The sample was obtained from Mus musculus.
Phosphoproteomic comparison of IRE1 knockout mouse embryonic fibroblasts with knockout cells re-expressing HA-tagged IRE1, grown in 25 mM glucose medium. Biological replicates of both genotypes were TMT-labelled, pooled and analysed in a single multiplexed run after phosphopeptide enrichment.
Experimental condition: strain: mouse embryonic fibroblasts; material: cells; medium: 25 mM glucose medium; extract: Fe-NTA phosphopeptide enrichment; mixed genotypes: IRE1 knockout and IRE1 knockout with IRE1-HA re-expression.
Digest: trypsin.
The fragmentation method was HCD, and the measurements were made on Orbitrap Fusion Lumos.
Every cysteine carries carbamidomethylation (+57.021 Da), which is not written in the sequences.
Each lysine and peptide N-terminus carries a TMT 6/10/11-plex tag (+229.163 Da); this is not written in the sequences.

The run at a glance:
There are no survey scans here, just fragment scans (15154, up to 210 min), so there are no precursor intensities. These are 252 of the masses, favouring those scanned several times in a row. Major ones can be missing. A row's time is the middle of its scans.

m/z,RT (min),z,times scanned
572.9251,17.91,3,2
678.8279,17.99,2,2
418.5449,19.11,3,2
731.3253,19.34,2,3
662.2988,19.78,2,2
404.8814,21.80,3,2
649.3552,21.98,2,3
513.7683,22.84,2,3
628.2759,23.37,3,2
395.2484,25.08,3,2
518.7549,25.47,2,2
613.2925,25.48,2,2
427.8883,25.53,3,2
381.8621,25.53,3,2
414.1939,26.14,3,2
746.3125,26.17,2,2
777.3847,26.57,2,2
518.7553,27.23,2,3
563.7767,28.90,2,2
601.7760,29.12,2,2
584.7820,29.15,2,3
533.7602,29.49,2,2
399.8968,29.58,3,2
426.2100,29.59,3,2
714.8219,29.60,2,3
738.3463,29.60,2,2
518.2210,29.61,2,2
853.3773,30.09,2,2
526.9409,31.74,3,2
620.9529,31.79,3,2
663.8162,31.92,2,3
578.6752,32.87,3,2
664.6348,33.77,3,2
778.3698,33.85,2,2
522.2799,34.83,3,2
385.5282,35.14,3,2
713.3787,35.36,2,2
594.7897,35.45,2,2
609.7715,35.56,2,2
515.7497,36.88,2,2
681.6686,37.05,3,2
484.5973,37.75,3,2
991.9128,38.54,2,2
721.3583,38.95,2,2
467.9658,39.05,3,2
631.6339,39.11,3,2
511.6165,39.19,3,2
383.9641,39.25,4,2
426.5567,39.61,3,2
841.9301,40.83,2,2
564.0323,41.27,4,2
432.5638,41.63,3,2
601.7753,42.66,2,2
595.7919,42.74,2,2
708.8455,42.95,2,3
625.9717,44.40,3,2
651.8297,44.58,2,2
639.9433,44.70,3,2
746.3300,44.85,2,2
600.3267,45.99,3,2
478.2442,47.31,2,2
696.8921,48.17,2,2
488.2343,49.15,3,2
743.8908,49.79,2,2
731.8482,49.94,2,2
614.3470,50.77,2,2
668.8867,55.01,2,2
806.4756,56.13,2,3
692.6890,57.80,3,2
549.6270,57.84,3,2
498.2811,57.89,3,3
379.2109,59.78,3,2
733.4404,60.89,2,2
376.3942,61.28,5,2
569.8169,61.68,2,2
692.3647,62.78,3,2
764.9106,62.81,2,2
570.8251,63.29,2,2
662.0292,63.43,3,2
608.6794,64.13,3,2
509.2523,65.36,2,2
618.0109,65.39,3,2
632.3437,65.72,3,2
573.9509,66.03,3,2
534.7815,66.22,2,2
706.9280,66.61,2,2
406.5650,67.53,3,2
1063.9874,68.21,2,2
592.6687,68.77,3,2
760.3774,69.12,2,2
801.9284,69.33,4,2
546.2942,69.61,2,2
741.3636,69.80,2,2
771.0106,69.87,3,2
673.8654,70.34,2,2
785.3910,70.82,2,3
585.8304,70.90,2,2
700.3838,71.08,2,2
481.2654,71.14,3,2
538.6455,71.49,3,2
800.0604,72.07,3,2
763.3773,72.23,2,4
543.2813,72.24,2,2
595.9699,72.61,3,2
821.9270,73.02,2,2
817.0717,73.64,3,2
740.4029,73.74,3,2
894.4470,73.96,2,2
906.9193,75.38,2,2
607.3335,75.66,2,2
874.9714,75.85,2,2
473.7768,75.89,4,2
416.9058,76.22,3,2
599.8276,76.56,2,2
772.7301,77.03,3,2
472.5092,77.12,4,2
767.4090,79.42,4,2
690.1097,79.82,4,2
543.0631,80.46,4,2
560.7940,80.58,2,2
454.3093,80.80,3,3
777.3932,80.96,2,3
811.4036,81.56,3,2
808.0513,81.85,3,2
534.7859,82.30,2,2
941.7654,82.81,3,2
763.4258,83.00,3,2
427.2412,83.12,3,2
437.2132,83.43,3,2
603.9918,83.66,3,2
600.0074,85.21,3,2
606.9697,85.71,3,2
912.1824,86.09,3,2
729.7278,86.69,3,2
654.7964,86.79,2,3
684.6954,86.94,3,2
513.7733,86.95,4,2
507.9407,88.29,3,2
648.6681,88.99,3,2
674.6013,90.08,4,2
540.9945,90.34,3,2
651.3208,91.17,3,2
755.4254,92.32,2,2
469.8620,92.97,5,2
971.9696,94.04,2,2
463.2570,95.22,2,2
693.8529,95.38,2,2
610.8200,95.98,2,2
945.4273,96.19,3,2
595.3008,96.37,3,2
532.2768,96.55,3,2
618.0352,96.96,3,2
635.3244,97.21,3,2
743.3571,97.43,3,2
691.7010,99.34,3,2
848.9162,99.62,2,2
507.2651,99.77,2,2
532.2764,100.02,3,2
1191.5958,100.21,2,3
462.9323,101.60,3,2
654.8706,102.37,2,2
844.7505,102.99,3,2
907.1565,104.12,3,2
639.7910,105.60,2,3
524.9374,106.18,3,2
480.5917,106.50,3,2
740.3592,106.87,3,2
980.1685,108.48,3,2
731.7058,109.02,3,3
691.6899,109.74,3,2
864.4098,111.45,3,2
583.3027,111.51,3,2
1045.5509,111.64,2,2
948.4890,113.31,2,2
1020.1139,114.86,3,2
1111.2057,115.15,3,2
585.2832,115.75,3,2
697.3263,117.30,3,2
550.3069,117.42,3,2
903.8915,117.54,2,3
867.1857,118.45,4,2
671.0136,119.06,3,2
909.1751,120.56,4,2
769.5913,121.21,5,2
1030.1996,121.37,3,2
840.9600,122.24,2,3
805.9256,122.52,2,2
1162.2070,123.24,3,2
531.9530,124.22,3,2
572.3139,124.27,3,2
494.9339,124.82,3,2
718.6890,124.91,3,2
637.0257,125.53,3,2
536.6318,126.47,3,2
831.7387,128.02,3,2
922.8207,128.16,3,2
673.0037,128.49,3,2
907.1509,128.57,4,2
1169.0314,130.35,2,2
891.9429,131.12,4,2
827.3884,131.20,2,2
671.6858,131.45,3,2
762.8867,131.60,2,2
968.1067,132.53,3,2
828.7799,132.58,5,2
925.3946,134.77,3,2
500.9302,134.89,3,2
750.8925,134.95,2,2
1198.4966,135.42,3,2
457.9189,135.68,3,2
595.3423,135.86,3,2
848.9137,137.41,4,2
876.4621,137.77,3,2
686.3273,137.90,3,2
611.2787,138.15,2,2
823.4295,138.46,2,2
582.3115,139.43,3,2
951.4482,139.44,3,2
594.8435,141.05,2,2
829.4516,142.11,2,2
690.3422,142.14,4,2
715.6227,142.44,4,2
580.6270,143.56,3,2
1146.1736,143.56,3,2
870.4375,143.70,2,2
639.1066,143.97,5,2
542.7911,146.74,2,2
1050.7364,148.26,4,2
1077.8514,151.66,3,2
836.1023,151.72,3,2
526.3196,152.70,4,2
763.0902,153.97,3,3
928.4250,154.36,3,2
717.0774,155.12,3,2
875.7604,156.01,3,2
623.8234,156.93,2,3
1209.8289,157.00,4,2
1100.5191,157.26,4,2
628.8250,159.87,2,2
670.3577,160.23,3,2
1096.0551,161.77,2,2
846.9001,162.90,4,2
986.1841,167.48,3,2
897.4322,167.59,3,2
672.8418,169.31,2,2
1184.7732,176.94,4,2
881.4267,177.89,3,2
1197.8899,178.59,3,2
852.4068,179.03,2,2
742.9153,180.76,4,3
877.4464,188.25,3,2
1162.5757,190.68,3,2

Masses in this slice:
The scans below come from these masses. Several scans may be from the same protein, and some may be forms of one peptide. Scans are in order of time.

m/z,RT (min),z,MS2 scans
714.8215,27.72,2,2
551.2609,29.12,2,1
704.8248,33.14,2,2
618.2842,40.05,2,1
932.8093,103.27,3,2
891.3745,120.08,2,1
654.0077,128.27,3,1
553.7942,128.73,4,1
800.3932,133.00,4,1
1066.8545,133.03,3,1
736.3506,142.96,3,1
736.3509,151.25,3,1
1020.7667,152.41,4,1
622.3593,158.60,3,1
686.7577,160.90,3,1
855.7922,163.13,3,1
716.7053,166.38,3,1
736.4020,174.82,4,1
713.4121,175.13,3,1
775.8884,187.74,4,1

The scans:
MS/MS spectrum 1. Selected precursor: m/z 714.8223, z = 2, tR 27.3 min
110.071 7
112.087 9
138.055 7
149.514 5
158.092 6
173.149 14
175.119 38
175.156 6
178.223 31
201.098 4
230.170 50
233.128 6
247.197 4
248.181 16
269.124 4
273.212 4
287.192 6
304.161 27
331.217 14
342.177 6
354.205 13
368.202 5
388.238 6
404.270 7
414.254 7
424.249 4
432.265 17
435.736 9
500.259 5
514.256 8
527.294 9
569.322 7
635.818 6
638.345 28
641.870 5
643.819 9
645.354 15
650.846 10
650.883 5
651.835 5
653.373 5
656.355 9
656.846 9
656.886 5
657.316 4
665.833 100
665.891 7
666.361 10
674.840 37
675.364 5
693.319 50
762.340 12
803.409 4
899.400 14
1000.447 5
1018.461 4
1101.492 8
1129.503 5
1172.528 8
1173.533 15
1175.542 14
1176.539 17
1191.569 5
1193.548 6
Likeliest peptide: TTHS[Phospho]PYEER, 0.99
Annotation: imm(H) (110.071); imm(R-NH3) (112.087); y1-NH3 (158.092); y1 (175.119); intact tag (230.170); y2 (304.161); b1 (331.217); b5-H3PO4++ (368.202); a2 (404.270); b2-H2O (414.254); b2 (432.265); b7-H3PO4++ (514.256); b3 (569.322); b4-H3PO4 (638.345); parent-H3PO4++ (665.833); y5 (693.319); y6-H3PO4 (762.340); y7-H3PO4 (899.400); y8-H3PO4 (1000.447)

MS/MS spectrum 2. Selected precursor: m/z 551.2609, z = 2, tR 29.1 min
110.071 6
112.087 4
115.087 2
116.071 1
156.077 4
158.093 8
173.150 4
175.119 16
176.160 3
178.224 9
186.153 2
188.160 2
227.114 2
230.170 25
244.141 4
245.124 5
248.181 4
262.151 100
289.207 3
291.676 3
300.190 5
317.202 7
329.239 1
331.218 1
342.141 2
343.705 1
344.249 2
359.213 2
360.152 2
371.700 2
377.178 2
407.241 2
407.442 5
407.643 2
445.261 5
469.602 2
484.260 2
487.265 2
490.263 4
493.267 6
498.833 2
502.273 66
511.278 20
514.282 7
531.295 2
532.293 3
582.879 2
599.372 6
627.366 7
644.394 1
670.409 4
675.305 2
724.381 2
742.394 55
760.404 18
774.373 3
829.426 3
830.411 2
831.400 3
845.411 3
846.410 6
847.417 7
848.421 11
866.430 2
Likeliest peptide: SQS[Phospho]LDSR, 0.99
Annotation: imm(R-NH3) (112.087); y1-NH3 (158.093); y1 (175.119); intact tag (230.170); y2-H2O (244.141); y2-NH3 (245.124); y2 (262.151); a1 (289.207); b1 (317.202); y3-NH3 (360.152); y3 (377.178); b2 (445.261); y4 (490.263); parent-H3PO4++ (502.273); b3-H3PO4 (514.282); b4-H3PO4 (627.366); b5-H3PO4 (742.394); b6-H3PO4 (829.426)

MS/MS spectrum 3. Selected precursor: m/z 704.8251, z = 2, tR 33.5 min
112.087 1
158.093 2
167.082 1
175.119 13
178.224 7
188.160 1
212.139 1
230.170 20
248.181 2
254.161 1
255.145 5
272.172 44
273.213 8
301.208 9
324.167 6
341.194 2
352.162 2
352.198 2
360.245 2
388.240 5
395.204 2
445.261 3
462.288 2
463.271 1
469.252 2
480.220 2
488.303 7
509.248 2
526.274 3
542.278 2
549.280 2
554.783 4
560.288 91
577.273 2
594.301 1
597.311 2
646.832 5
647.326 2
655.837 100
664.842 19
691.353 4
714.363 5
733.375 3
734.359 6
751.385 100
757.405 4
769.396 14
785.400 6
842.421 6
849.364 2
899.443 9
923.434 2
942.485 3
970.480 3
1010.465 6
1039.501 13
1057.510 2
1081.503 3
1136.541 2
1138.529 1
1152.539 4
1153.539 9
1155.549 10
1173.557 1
Likeliest peptide: ASGDPGAGGAS[Phospho]PR, 0.99
Annotation: imm(R-NH3) (112.087); y1-NH3 (158.093); y1 (175.119); intact tag (230.170); y2-H2O (254.161); y2-NH3 (255.145); y2 (272.172); a1 (273.213); b1 (301.208); y3-H3PO4 (341.194); a2 (360.245); b2 (388.240); b3 (445.261); y5-H3PO4 (469.252); y6-H3PO4 (526.274); b4-H2O (542.278); b4 (560.288); y7-H3PO4 (597.311); parent-H3PO4++ (655.837); b6 (714.363); y9-H3PO4 (751.385); a7 (757.405); b7 (785.400); b8 (842.421); y9 (849.364); b9 (899.443); y11-H3PO4 (923.434); a10 (942.485); b10 (970.480); y12-H3PO4 (1010.465); b11-H3PO4 (1039.501)

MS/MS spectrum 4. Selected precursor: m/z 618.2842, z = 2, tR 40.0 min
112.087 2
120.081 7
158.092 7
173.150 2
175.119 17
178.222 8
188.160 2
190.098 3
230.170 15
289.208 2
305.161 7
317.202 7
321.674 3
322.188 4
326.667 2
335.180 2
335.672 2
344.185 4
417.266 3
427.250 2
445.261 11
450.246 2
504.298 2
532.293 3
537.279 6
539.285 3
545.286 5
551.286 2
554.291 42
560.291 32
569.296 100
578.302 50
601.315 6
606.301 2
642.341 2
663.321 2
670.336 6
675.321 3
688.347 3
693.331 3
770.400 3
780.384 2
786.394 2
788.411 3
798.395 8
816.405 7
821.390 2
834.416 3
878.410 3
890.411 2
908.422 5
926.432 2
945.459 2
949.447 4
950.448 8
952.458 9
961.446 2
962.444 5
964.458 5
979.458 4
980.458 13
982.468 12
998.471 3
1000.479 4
Likeliest peptide: SQSS[Phospho]SQFR, 0.95
Annotation: imm(R-NH3) (112.087); imm(F) (120.081); y1-NH3 (158.092); y1 (175.119); intact tag (230.170); a1 (289.208); y2-NH3 (305.161); b1 (317.202); y2 (322.188); a2 (417.266); b2-H2O (427.250); b2 (445.261); y3 (450.246); a3 (504.298); b3 (532.293); y4 (537.279); parent-H3PO4++ (569.296); b4-H3PO4 (601.315); y5-H3PO4 (606.301); b5-H3PO4 (688.347); y6-H3PO4 (693.331); b6-H3PO4 (816.405); y7-H3PO4 (821.390)

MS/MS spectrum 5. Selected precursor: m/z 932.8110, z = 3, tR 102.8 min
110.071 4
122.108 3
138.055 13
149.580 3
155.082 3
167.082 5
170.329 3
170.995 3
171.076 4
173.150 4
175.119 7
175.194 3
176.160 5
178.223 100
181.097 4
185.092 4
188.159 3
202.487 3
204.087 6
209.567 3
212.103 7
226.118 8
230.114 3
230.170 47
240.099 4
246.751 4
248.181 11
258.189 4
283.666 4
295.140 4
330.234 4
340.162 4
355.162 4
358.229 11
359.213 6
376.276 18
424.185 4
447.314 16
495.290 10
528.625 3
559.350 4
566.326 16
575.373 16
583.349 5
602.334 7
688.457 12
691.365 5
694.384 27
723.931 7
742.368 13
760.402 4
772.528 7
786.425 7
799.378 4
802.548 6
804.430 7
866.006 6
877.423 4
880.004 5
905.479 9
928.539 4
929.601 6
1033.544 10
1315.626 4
Likeliest peptide: QHAQPNQPDSPQET[Phospho]QIIQAK, 0.50; alternatively QHAQPNQPDS[Phospho]PQETQIIQAK, 0.45
The fragments leave the site open.
Annotation (top candidate): imm(H) (110.071); intact tag (230.170); b3++ (283.666); a1 (330.234); int. QPN (340.162); int. PQE (355.162); b1 (358.229); y1 (376.276); y2 (447.314); b2 (495.290); b3 (566.326); y3 (575.373); y4 (688.457); b4 (694.384); b6 (905.479); y6 (929.601); b7 (1033.544); b10-NH3 (1315.626)

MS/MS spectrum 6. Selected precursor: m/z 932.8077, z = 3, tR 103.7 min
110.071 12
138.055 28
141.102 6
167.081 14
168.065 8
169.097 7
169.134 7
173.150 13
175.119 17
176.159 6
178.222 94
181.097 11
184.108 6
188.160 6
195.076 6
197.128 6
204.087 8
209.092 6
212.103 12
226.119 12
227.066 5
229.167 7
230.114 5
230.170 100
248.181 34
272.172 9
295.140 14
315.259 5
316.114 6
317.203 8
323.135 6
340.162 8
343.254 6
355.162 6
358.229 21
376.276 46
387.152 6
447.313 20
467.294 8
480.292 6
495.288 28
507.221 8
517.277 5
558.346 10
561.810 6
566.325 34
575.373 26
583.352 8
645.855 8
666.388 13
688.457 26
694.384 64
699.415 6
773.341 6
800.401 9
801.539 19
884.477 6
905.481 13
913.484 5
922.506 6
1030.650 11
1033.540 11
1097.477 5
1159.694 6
Likeliest peptide: QHAQPNQPDS[Phospho]PQETQIIQAK, 0.99
Annotation: imm(H) (110.071); intact tag (230.170); int. QPN (340.162); int. PQE (355.162); b1 (358.229); y1 (376.276); y2 (447.313); a2 (467.294); b2 (495.288); b7++ (517.277); y3-NH3 (558.346); b3 (566.325); y3 (575.373); a4 (666.388); y4 (688.457); b4 (694.384); y5 (801.539); b6 (905.481); y7 (1030.650); b7 (1033.540); y8 (1159.694)

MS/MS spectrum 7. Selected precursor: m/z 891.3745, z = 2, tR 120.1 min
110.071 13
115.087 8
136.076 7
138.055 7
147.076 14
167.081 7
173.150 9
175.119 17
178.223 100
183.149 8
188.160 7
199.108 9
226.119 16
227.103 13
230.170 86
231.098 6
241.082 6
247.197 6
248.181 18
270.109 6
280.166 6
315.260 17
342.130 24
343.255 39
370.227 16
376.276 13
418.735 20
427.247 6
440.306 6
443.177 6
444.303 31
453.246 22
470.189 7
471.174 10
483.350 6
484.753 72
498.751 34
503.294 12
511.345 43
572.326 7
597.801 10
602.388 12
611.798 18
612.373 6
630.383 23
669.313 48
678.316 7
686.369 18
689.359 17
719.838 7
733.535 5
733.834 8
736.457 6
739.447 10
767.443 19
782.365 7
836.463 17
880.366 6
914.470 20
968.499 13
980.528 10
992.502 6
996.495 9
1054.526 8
Likeliest peptide: LTWHS[Phospho]CPEDEAQ, 0.99
Annotation: imm(H) (110.071); y1 (147.076); intact tag (230.170); a1 (315.260); int. PED (342.130); b1 (343.255); b2 (444.303); int. PEDE (471.174); b6-H3PO4++ (498.751); a3 (602.388); b8-H3PO4++ (611.798); b3-H2O (612.373); b3 (630.383); b9-H3PO4++ (669.313); b10-H3PO4++ (733.834); a4 (739.447); b4 (767.443); b5-H3PO4 (836.463); b6-H3PO4 (996.495)

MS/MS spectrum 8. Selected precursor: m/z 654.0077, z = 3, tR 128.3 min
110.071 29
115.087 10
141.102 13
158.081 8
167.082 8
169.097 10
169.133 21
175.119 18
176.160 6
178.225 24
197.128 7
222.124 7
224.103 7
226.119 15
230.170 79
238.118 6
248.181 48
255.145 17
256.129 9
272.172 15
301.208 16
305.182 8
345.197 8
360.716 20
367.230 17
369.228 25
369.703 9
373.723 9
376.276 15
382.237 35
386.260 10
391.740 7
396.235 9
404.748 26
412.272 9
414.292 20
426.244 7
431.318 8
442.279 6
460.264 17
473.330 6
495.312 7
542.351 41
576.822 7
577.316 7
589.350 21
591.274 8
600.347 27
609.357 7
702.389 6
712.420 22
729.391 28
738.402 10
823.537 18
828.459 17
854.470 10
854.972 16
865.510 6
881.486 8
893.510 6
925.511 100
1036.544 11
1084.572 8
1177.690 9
Likeliest peptide: ALQTS[Phospho]PQPVEGTGLPR, 0.85; alternatively ALQT[Phospho]SPQPVEGTGLPR, 0.15
The fragments leave the site open.
Annotation (top candidate): y1 (175.119); intact tag (230.170); y2-NH3 (255.145); y2 (272.172); b1 (301.208); b2 (414.292); y4 (442.279); b3 (542.351); y6 (600.347); b5-H3PO4 (712.420); y7 (729.391); y8 (828.459); y9 (925.511); y10-NH3 (1036.544)

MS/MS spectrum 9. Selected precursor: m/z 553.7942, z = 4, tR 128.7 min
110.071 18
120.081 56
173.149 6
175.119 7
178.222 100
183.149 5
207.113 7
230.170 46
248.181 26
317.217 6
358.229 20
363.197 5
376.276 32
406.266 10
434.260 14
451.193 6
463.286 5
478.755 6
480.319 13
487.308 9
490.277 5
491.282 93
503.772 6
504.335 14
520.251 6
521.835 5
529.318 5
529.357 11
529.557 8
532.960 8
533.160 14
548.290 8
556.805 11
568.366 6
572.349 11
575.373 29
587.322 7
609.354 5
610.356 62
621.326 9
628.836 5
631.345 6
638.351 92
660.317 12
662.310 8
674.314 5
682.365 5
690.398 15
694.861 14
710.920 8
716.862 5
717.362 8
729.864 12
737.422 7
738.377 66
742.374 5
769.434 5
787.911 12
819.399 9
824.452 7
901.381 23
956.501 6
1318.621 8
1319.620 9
Likeliest peptide: GFGFVSFERHEDAQK, 0.99
Annotation: imm(H) (110.071); imm(F) (120.081); intact tag (230.170); y1 (376.276); a2 (406.266); b2 (434.260); a3 (463.286); y6++ (478.755); y2-NH3 (487.308); b3 (491.282); y2 (504.335); int. SFER (520.251); y7-NH3++ (548.290); y7++ (556.805); y3 (575.373); a4 (610.356); y8++ (621.326); b9++ (628.836); b4 (638.351); y4 (690.398); y9++ (694.861); y10-NH3++ (729.864); b5 (737.422); y10++ (738.377); y11++ (787.911); b12++ (819.399); b6 (824.452); y6 (956.501)

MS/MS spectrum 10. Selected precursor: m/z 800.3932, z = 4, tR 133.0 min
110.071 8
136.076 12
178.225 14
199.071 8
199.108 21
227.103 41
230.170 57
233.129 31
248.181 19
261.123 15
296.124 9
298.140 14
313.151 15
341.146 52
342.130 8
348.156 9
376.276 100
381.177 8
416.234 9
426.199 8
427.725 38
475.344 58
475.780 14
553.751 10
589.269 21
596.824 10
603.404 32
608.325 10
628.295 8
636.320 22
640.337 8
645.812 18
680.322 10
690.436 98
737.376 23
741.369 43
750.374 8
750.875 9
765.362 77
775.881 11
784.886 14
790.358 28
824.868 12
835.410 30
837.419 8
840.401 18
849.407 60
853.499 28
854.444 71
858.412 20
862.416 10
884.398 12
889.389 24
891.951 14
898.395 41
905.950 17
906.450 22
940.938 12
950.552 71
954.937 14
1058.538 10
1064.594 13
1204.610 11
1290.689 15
Likeliest peptide: GGNNRGS[Phospho]PGALSSDSELPENPYSQVK, 0.99
Annotation: imm(Y) (136.076); int. PE-CO (199.108); int. PE (227.103); intact tag (230.170); int. PY-CO (233.129); int. PY (261.123); int. PEN (341.146); int. PYS (348.156); y1 (376.276); b7-H3PO4++ (427.725); y2 (475.344); y6++ (475.780); b9++ (553.751); b10++ (589.269); b11-H3PO4++ (596.824); y3 (603.404); b12-H3PO4++ (640.337); b11++ (645.812); b12-H2O++ (680.322); y4 (690.436); b14-H3PO4++ (741.369); b15-H3PO4++ (784.886); b14++ (790.358); b15-H2O++ (824.868); b16-H3PO4++ (849.407); y5 (853.499); b7-H3PO4 (854.444); b16-H2O++ (889.389); b16++ (898.395); b17-H3PO4++ (905.950); b17-H3PO4++ isotope (906.450); y6 (950.552); b17++ (954.937); y7 (1064.594); y9 (1290.689)

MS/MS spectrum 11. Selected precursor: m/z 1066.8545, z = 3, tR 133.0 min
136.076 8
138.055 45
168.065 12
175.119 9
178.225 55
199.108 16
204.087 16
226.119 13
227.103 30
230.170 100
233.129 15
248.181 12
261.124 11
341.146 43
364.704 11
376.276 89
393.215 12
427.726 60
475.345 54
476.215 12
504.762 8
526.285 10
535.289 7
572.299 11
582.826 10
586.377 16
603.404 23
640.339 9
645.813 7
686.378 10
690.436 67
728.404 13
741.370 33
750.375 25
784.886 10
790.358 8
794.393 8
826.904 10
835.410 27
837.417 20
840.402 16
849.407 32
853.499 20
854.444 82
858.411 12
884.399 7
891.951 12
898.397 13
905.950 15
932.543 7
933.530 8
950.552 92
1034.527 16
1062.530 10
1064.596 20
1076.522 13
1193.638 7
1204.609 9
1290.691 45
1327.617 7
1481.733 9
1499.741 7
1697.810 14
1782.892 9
The same neutral mass as scan 10, at another charge and at about the same time. The peaks in common include that scan's y1, y2, y3, y4, y5, y6, y7 and y9.
Likeliest peptide: GGNNRGS[Phospho]PGALSSDSELPENPYSQVK, 0.99
Annotation: imm(Y) (136.076); int. PE-CO (199.108); int. PGA (226.119); int. PE (227.103); intact tag (230.170); int. PY-CO (233.129); int. PY (261.124); int. PEN (341.146); b5++ (364.704); y1 (376.276); b6++ (393.215); b7-H3PO4++ (427.726); y2 (475.345); int. PYSQ (476.215); b9-H3PO4++ (504.762); b4 (572.299); y3-NH3 (586.377); y3 (603.404); b12-H3PO4++ (640.339); b11++ (645.813); y4 (690.436); b5 (728.404); b14-H3PO4++ (741.370); b15-H3PO4++ (784.886); b14++ (790.358); b16-H3PO4++ (849.407); y5 (853.499); b7-H3PO4 (854.444); b16++ (898.397); b17-H3PO4++ (905.950); y6-H2O (932.543); y6-NH3 (933.530); y6 (950.552); y7 (1064.596); y8 (1193.638); y9 (1290.691); b14-H3PO4 (1481.733); b16-H3PO4 (1697.810)

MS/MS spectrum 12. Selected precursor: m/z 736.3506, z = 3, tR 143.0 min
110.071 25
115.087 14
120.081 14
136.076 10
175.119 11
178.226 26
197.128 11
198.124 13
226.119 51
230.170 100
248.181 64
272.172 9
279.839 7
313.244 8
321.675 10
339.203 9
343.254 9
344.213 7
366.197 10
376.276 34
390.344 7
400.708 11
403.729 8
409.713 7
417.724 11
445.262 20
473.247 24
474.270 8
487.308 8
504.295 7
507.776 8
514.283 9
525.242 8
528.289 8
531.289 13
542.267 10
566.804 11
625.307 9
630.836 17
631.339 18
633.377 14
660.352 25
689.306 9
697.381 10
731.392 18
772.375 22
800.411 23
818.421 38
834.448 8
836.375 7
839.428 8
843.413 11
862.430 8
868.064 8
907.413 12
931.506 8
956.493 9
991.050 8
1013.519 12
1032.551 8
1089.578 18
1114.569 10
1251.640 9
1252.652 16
Likeliest peptide: SQSQASLTGLAFM[Oxidation]S[Phospho]PSNR, 0.98
Annotation: imm(F) (120.081); y1 (175.119); intact tag (230.170); b2 (445.262); y4 (473.247); a3 (504.295); b3-H2O (514.283); y5-H3PO4 (542.267); b4 (660.352); y6-H3PO4 (689.306); b5 (731.392); b6-H2O (800.411); b6 (818.421); y7-H3PO4 (836.375); y8-H3PO4 (907.413); b7 (931.506); b8 (1032.551); b9 (1089.578)

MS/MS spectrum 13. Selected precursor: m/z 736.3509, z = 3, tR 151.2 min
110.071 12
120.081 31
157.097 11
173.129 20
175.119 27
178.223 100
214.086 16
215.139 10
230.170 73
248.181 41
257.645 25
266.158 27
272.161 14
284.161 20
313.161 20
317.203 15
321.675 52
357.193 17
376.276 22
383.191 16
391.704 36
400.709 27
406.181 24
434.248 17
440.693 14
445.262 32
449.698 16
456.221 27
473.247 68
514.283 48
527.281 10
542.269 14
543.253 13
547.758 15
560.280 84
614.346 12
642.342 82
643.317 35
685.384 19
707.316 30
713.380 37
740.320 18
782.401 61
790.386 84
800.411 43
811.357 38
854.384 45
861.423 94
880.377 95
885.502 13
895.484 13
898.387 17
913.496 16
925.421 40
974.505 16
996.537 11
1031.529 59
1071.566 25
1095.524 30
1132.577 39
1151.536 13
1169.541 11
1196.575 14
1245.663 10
The same precursor as scan 12, but 8 min later. A modification may sit on another residue here, which would move the fragments between the two sites. Shared peaks include that scan's b2, y1 and y4.
Likeliest peptide: SQS[Phospho]QASLTGLAFM[Oxidation]SPSNR, 0.99
Annotation: imm(F) (120.081); y1 (175.119); int. LT (215.139); intact tag (230.170); int. ASL (272.161); b1 (317.203); b2 (445.262); y4-NH3 (456.221); y4 (473.247); b3-H3PO4 (514.283); y5-H2O (542.269); y5-NH3 (543.253); y5 (560.280); b4-H3PO4 (642.342); y6-CH4SO (643.317); y6 (707.316); b5-H3PO4 (713.380); b4 (740.320); y7-CH4SO (790.386); b6-H3PO4 (800.411); b5 (811.357); y7 (854.384); y8-CH4SO (861.423); b6-H2O (880.377); b6 (898.387); b7-H3PO4 (913.496); y8 (925.421); y9-CH4SO (974.505); y10-CH4SO (1031.529); b9-H3PO4 (1071.566); y10 (1095.524); y11-CH4SO (1132.577); b9-H2O (1151.536); b9 (1169.541); y11 (1196.575); y12-CH4SO (1245.663)

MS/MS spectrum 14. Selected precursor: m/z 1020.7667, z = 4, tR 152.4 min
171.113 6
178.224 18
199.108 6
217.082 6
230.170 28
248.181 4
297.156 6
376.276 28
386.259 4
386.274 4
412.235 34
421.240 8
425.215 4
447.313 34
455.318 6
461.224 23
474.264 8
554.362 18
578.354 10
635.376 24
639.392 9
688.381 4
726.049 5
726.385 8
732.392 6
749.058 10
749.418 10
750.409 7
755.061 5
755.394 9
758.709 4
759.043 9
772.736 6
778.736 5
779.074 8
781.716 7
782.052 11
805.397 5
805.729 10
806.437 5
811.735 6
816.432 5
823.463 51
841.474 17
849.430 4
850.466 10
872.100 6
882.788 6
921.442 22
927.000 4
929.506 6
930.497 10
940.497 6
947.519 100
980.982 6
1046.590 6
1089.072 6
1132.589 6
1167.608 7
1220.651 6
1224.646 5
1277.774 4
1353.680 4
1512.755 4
Likeliest peptide: RVS[Phospho]GPDPKPGSNCSPAQSALSEVSSVPTNGMAK, 0.99
Annotation: int. PT-CO (171.113); int. PT (199.108); int. SE (217.082); intact tag (230.170); int. PAQ (297.156); y1 (376.276); b1 (386.274); b6-H3PO4++ (412.235); y2 (447.313); int. PK (455.318); b6++ (461.224); y7++ (474.264); b3-H3PO4 (554.362); y3 (578.354); y4 (635.376); b8-H3PO4++ (639.392); b8++ (688.381); y5-NH3 (732.392); y5 (749.418); b17+++ (758.709); b17+++ isotope (759.043); y14-NH3++ (816.432); b6-H3PO4 (823.463); y6 (850.466); b6 (921.442); y7-H2O (929.506); y7-NH3 (930.497); b14-H3PO4++ (940.497); y7 (947.519); y8 (1046.590); b19-H3PO4++ (1167.608); y10 (1220.651); b8-H3PO4 (1277.774)

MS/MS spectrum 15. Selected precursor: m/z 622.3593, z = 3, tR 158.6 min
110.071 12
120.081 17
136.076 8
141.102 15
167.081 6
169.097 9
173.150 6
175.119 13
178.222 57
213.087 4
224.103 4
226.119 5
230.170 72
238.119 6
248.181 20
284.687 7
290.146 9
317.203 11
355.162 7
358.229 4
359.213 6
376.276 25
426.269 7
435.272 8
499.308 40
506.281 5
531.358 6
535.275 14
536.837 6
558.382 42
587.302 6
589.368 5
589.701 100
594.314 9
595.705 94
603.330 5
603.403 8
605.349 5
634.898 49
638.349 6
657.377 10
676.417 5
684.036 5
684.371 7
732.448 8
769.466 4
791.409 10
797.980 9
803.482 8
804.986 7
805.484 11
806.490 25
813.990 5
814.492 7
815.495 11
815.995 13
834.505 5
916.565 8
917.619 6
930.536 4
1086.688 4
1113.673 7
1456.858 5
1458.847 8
Likeliest peptide: SVT[Phospho]PVRIAENLK, 0.99
Annotation: intact tag (230.170); b1 (317.203); y1 (376.276); b6-H3PO4++ (426.269); b3-H3PO4 (499.308); y7++ (536.837); parent-H3PO4+++ (589.701); y3 (603.403); y9++ (634.898); y10-H3PO4++ (676.417); y4 (732.448); y5 (803.482); y6 (916.565)

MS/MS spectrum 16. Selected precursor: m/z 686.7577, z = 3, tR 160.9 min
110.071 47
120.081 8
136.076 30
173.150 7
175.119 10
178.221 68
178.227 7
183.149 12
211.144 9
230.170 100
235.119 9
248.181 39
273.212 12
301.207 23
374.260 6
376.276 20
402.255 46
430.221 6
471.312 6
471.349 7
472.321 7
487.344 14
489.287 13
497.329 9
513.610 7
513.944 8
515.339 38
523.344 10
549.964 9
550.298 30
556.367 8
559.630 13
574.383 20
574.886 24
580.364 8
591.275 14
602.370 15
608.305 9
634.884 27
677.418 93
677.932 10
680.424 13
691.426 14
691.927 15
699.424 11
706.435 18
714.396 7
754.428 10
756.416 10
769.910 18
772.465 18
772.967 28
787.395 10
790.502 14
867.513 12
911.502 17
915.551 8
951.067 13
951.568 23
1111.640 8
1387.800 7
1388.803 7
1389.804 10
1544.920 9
Likeliest peptide: ATLPSPDKLPGFK, 0.99
Annotation: imm(F) (120.081); intact tag (230.170); a1 (273.212); b1 (301.207); a2 (374.260); y1 (376.276); b2 (402.255); a3 (487.344); b3-H2O (497.329); b3 (515.339); y2 (523.344); y6++ (574.383); y6++ isotope (574.886); y3 (580.364); b8++ (634.884); y4 (677.418); y8++ (680.424); b9++ (691.426); b9++ isotope (691.927); b5 (699.424); int. PSPDK (754.428); y10++ (772.465); y10++ isotope (772.967); y5 (790.502); int. PSPDKL (867.513); b7 (911.502)

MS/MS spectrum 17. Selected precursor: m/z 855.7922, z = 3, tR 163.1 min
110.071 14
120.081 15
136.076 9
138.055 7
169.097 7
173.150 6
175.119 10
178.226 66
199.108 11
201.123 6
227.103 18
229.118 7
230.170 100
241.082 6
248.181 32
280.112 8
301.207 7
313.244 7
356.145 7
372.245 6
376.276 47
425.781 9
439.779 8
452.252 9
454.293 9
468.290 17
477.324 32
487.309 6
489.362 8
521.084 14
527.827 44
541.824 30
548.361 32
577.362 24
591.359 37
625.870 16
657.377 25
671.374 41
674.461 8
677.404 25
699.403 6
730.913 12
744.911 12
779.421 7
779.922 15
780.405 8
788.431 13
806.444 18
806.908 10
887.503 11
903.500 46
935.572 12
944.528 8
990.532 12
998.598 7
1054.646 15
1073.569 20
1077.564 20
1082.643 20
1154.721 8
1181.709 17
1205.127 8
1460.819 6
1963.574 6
Likeliest peptide: SKGFGFVCFSSPEEATK, 0.99
Annotation: imm(F) (120.081); int. PE-CO (199.108); int. PE (227.103); intact tag (230.170); int. PEE (356.145); y1 (376.276); b4++ (439.779); y6++ (452.252); b5++ (468.290); y2 (477.324); b6++ (541.824); y3 (548.361); b7++ (591.359); b8++ (671.374); b2 (674.461); y4 (677.404); b9++ (744.911); b10-H2O++ (779.421); b10++ (788.431); y5 (806.444); y6 (903.500); b5 (935.572); y7 (990.532); a6 (1054.646); y8 (1077.564); b6 (1082.643); b7 (1181.709)

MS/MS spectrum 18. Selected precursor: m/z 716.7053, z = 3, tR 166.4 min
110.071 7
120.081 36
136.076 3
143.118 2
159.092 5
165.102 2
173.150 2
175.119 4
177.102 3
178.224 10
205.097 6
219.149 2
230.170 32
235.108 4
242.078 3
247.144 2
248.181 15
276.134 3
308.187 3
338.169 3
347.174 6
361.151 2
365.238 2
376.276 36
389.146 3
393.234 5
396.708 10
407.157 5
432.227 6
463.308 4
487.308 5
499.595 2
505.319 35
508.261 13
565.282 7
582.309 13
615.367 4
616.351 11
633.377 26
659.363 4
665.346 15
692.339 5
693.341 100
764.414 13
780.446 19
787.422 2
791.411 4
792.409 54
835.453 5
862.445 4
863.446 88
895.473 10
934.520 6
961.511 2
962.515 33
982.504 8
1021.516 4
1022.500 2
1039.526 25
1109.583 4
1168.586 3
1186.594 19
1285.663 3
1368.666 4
Likeliest peptide: YDGQVAVFGSDFQEK, 0.99
Annotation: imm(F) (120.081); imm(Y) (136.076); int. FG-CO (177.102); int. FG (205.097); int. VF-CO (219.149); intact tag (230.170); int. VF (247.144); int. FQ (276.134); y3-H2O++ (308.187); a1 (365.238); y1 (376.276); b1 (393.234); int. FGSD (407.157); y2-H2O (487.308); y2 (505.319); b2 (508.261); b3 (565.282); y3-H2O (615.367); y3-NH3 (616.351); y3 (633.377); a4 (665.346); b4 (693.341); a5 (764.414); y4 (780.446); b5 (792.409); a6 (835.453); b6 (863.446); y5 (895.473); a7 (934.520); b7 (962.515); y6 (982.504); y7-H2O (1021.516); y7-NH3 (1022.500); y7 (1039.526); b8 (1109.583); y8-H2O (1168.586); y8 (1186.594); y9 (1285.663); b11 (1368.666)

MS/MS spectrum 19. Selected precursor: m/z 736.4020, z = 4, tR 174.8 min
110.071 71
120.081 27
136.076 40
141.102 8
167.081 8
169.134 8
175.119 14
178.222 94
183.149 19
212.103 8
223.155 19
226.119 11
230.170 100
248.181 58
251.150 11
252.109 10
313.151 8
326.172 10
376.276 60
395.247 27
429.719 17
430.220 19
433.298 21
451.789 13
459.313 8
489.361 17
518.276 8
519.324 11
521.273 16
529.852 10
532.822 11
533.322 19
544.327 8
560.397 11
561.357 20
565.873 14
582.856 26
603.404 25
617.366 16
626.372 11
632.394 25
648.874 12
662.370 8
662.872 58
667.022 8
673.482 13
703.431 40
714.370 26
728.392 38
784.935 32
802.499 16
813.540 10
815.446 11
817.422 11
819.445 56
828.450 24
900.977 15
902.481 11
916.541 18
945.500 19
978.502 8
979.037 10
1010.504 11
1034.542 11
Likeliest peptide: KSDIYVCMISYAHNVAAQGK, 0.99
Annotation: imm(H) (110.071); imm(Y) (136.076); intact tag (230.170); int. HN (252.109); y1 (376.276); b3++ (395.247); y2 (433.298); b4++ (451.789); b5++ (533.322); y3-NH3 (544.327); y3 (561.357); b6++ (582.856); y4 (632.394); b7++ (662.872); y5 (703.431); b14+++ (714.370); b8++ (728.392); b9++ (784.935); y6 (802.499); b10-H2O++ (819.445); b10++ (828.450); b11-H2O++ (900.977); y7 (916.541); b12++ (945.500)

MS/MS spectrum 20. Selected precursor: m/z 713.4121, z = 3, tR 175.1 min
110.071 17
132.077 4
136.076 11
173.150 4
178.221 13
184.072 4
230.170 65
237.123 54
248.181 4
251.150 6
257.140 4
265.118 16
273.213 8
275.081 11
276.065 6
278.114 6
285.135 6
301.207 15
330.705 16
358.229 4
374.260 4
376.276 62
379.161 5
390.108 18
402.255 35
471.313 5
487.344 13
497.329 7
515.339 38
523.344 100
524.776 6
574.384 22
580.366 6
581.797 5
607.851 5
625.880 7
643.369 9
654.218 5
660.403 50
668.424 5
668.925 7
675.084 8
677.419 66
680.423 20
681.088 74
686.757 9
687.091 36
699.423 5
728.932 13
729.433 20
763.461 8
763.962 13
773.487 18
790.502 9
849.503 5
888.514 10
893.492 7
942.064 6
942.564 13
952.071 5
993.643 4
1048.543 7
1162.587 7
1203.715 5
Compared with scan 16, the neutral mass is about 79.96 Da heavier. The peaks in common include that scan's b3, y1, y2, y3, y4, y5, y6++ and y8++.
Likeliest peptide: ATLPS[Phospho]PDKLPGFK, 0.99
Annotation: intact tag (230.170); a1 (273.213); b1 (301.207); a2 (374.260); y1 (376.276); b2 (402.255); a3 (487.344); b3-H2O (497.329); b3 (515.339); y2 (523.344); y6++ (574.384); y3 (580.366); b8-H3PO4++ (625.880); y4 (677.419); y8++ (680.423); y10-H3PO4++ (763.461); y10-H3PO4++ isotope (763.962); y5 (790.502); b7-H3PO4 (893.492)

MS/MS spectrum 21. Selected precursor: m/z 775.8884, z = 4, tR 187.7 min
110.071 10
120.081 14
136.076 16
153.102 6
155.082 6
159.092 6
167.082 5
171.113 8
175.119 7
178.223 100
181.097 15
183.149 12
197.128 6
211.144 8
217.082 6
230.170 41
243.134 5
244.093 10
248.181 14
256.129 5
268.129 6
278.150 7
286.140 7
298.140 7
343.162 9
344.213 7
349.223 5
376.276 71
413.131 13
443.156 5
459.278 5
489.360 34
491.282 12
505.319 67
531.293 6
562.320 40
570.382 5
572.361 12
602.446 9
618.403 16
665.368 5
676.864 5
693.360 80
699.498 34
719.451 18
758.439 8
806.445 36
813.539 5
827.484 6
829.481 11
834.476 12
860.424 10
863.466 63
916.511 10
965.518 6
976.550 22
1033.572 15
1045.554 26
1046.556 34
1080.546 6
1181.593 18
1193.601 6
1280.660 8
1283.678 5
Likeliest peptide: NFAMIGLGCGEGGEVVVTDMDTIEK, 0.99
Annotation: imm(F) (120.081); int. IG (171.113); int. TD (217.082); intact tag (230.170); int. IE (243.134); int. GEG (244.093); int. GEV-H2O (268.129); int. GEV (286.140); int. GGEV (343.162); b1 (344.213); y1 (376.276); b2 (491.282); y2 (505.319); b3 (562.320); y3 (618.403); a4 (665.368); b4 (693.360); y4 (719.451); b5 (806.445); y5 (834.476); b6 (863.466); y6 (965.518); b7 (976.550); b8 (1033.572); y7 (1080.546); y8 (1181.593); b9 (1193.601); y9 (1280.660)

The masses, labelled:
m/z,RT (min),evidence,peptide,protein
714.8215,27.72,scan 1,TTHS[Phospho]PYEER,Rbm15b
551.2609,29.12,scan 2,SQS[Phospho]LDSR,Cgn
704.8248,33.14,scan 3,ASGDPGAGGAS[Phospho]PR,Rbm15b
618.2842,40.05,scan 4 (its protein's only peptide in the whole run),SQSS[Phospho]SQFR,Ppp2r5e (rests on one peptide)
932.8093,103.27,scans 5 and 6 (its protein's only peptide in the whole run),QHAQPNQPDS[Phospho]PQETQIIQAK,Ccne2 (rests on one peptide)
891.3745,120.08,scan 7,LTWHS[Phospho]CPEDEAQ,Cbx3
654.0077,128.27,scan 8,ALQTS[Phospho]PQPVEGTGLPR (site uncertain),Ppip5k1
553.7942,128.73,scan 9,GFGFVSFERHEDAQK,Pabpc1
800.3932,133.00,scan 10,GGNNRGS[Phospho]PGALSSDSELPENPYSQVK,Cgn
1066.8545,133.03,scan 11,GGNNRGS[Phospho]PGALSSDSELPENPYSQVK,Cgn
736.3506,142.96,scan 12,SQSQASLTGLAFM[Oxidation]S[Phospho]PSNR,Cgn
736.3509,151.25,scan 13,SQS[Phospho]QASLTGLAFM[Oxidation]SPSNR,Cgn
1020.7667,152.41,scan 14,RVS[Phospho]GPDPKPGSNCSPAQSALSEVSSVPTNGMAK,Uba1
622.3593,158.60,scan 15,SVT[Phospho]PVRIAENLK,Akr1b1
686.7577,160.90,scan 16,ATLPSPDKLPGFK,Uba1
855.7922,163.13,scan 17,SKGFGFVCFSSPEEATK,Pabpc1 (or a close relative)
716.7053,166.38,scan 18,YDGQVAVFGSDFQEK,Uba1
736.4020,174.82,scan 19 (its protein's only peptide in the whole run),KSDIYVCMISYAHNVAAQGK,Gdi1 (rests on one peptide)
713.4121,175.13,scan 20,ATLPS[Phospho]PDKLPGFK,Uba1
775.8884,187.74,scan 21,NFAMIGLGCGEGGEVVVTDMDTIEK,Uba1

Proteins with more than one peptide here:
- Scans 1 and 3: 2 peptides of Putative RNA-binding protein 15B (Rbm15b, Q6PHZ5). These scans cover residues 97-109 and 603-611 of its 887 residues.
- Scans 2, 10, 11, 12 and 13: 3 peptides of Cingulin (Cgn, P59242). These scans cover residues 78-103, 129-146 and 206-212 of its 1191 residues.
- Scans 9 and 17: 2 peptides of Polyadenylate-binding protein 1 (Pabpc1, P29341). These scans cover residues 232-246 and 332-348 of its 636 residues. 1 of the peptides could also come from a close relative.
- Scans 14, 16, 18, 20 and 21: 4 peptides of Ubiquitin-like modifier-activating enzyme 1 (Uba1, Q02053). These scans cover residues 11-43, 451-465, 486-510 and 831-843 of its 1058 residues.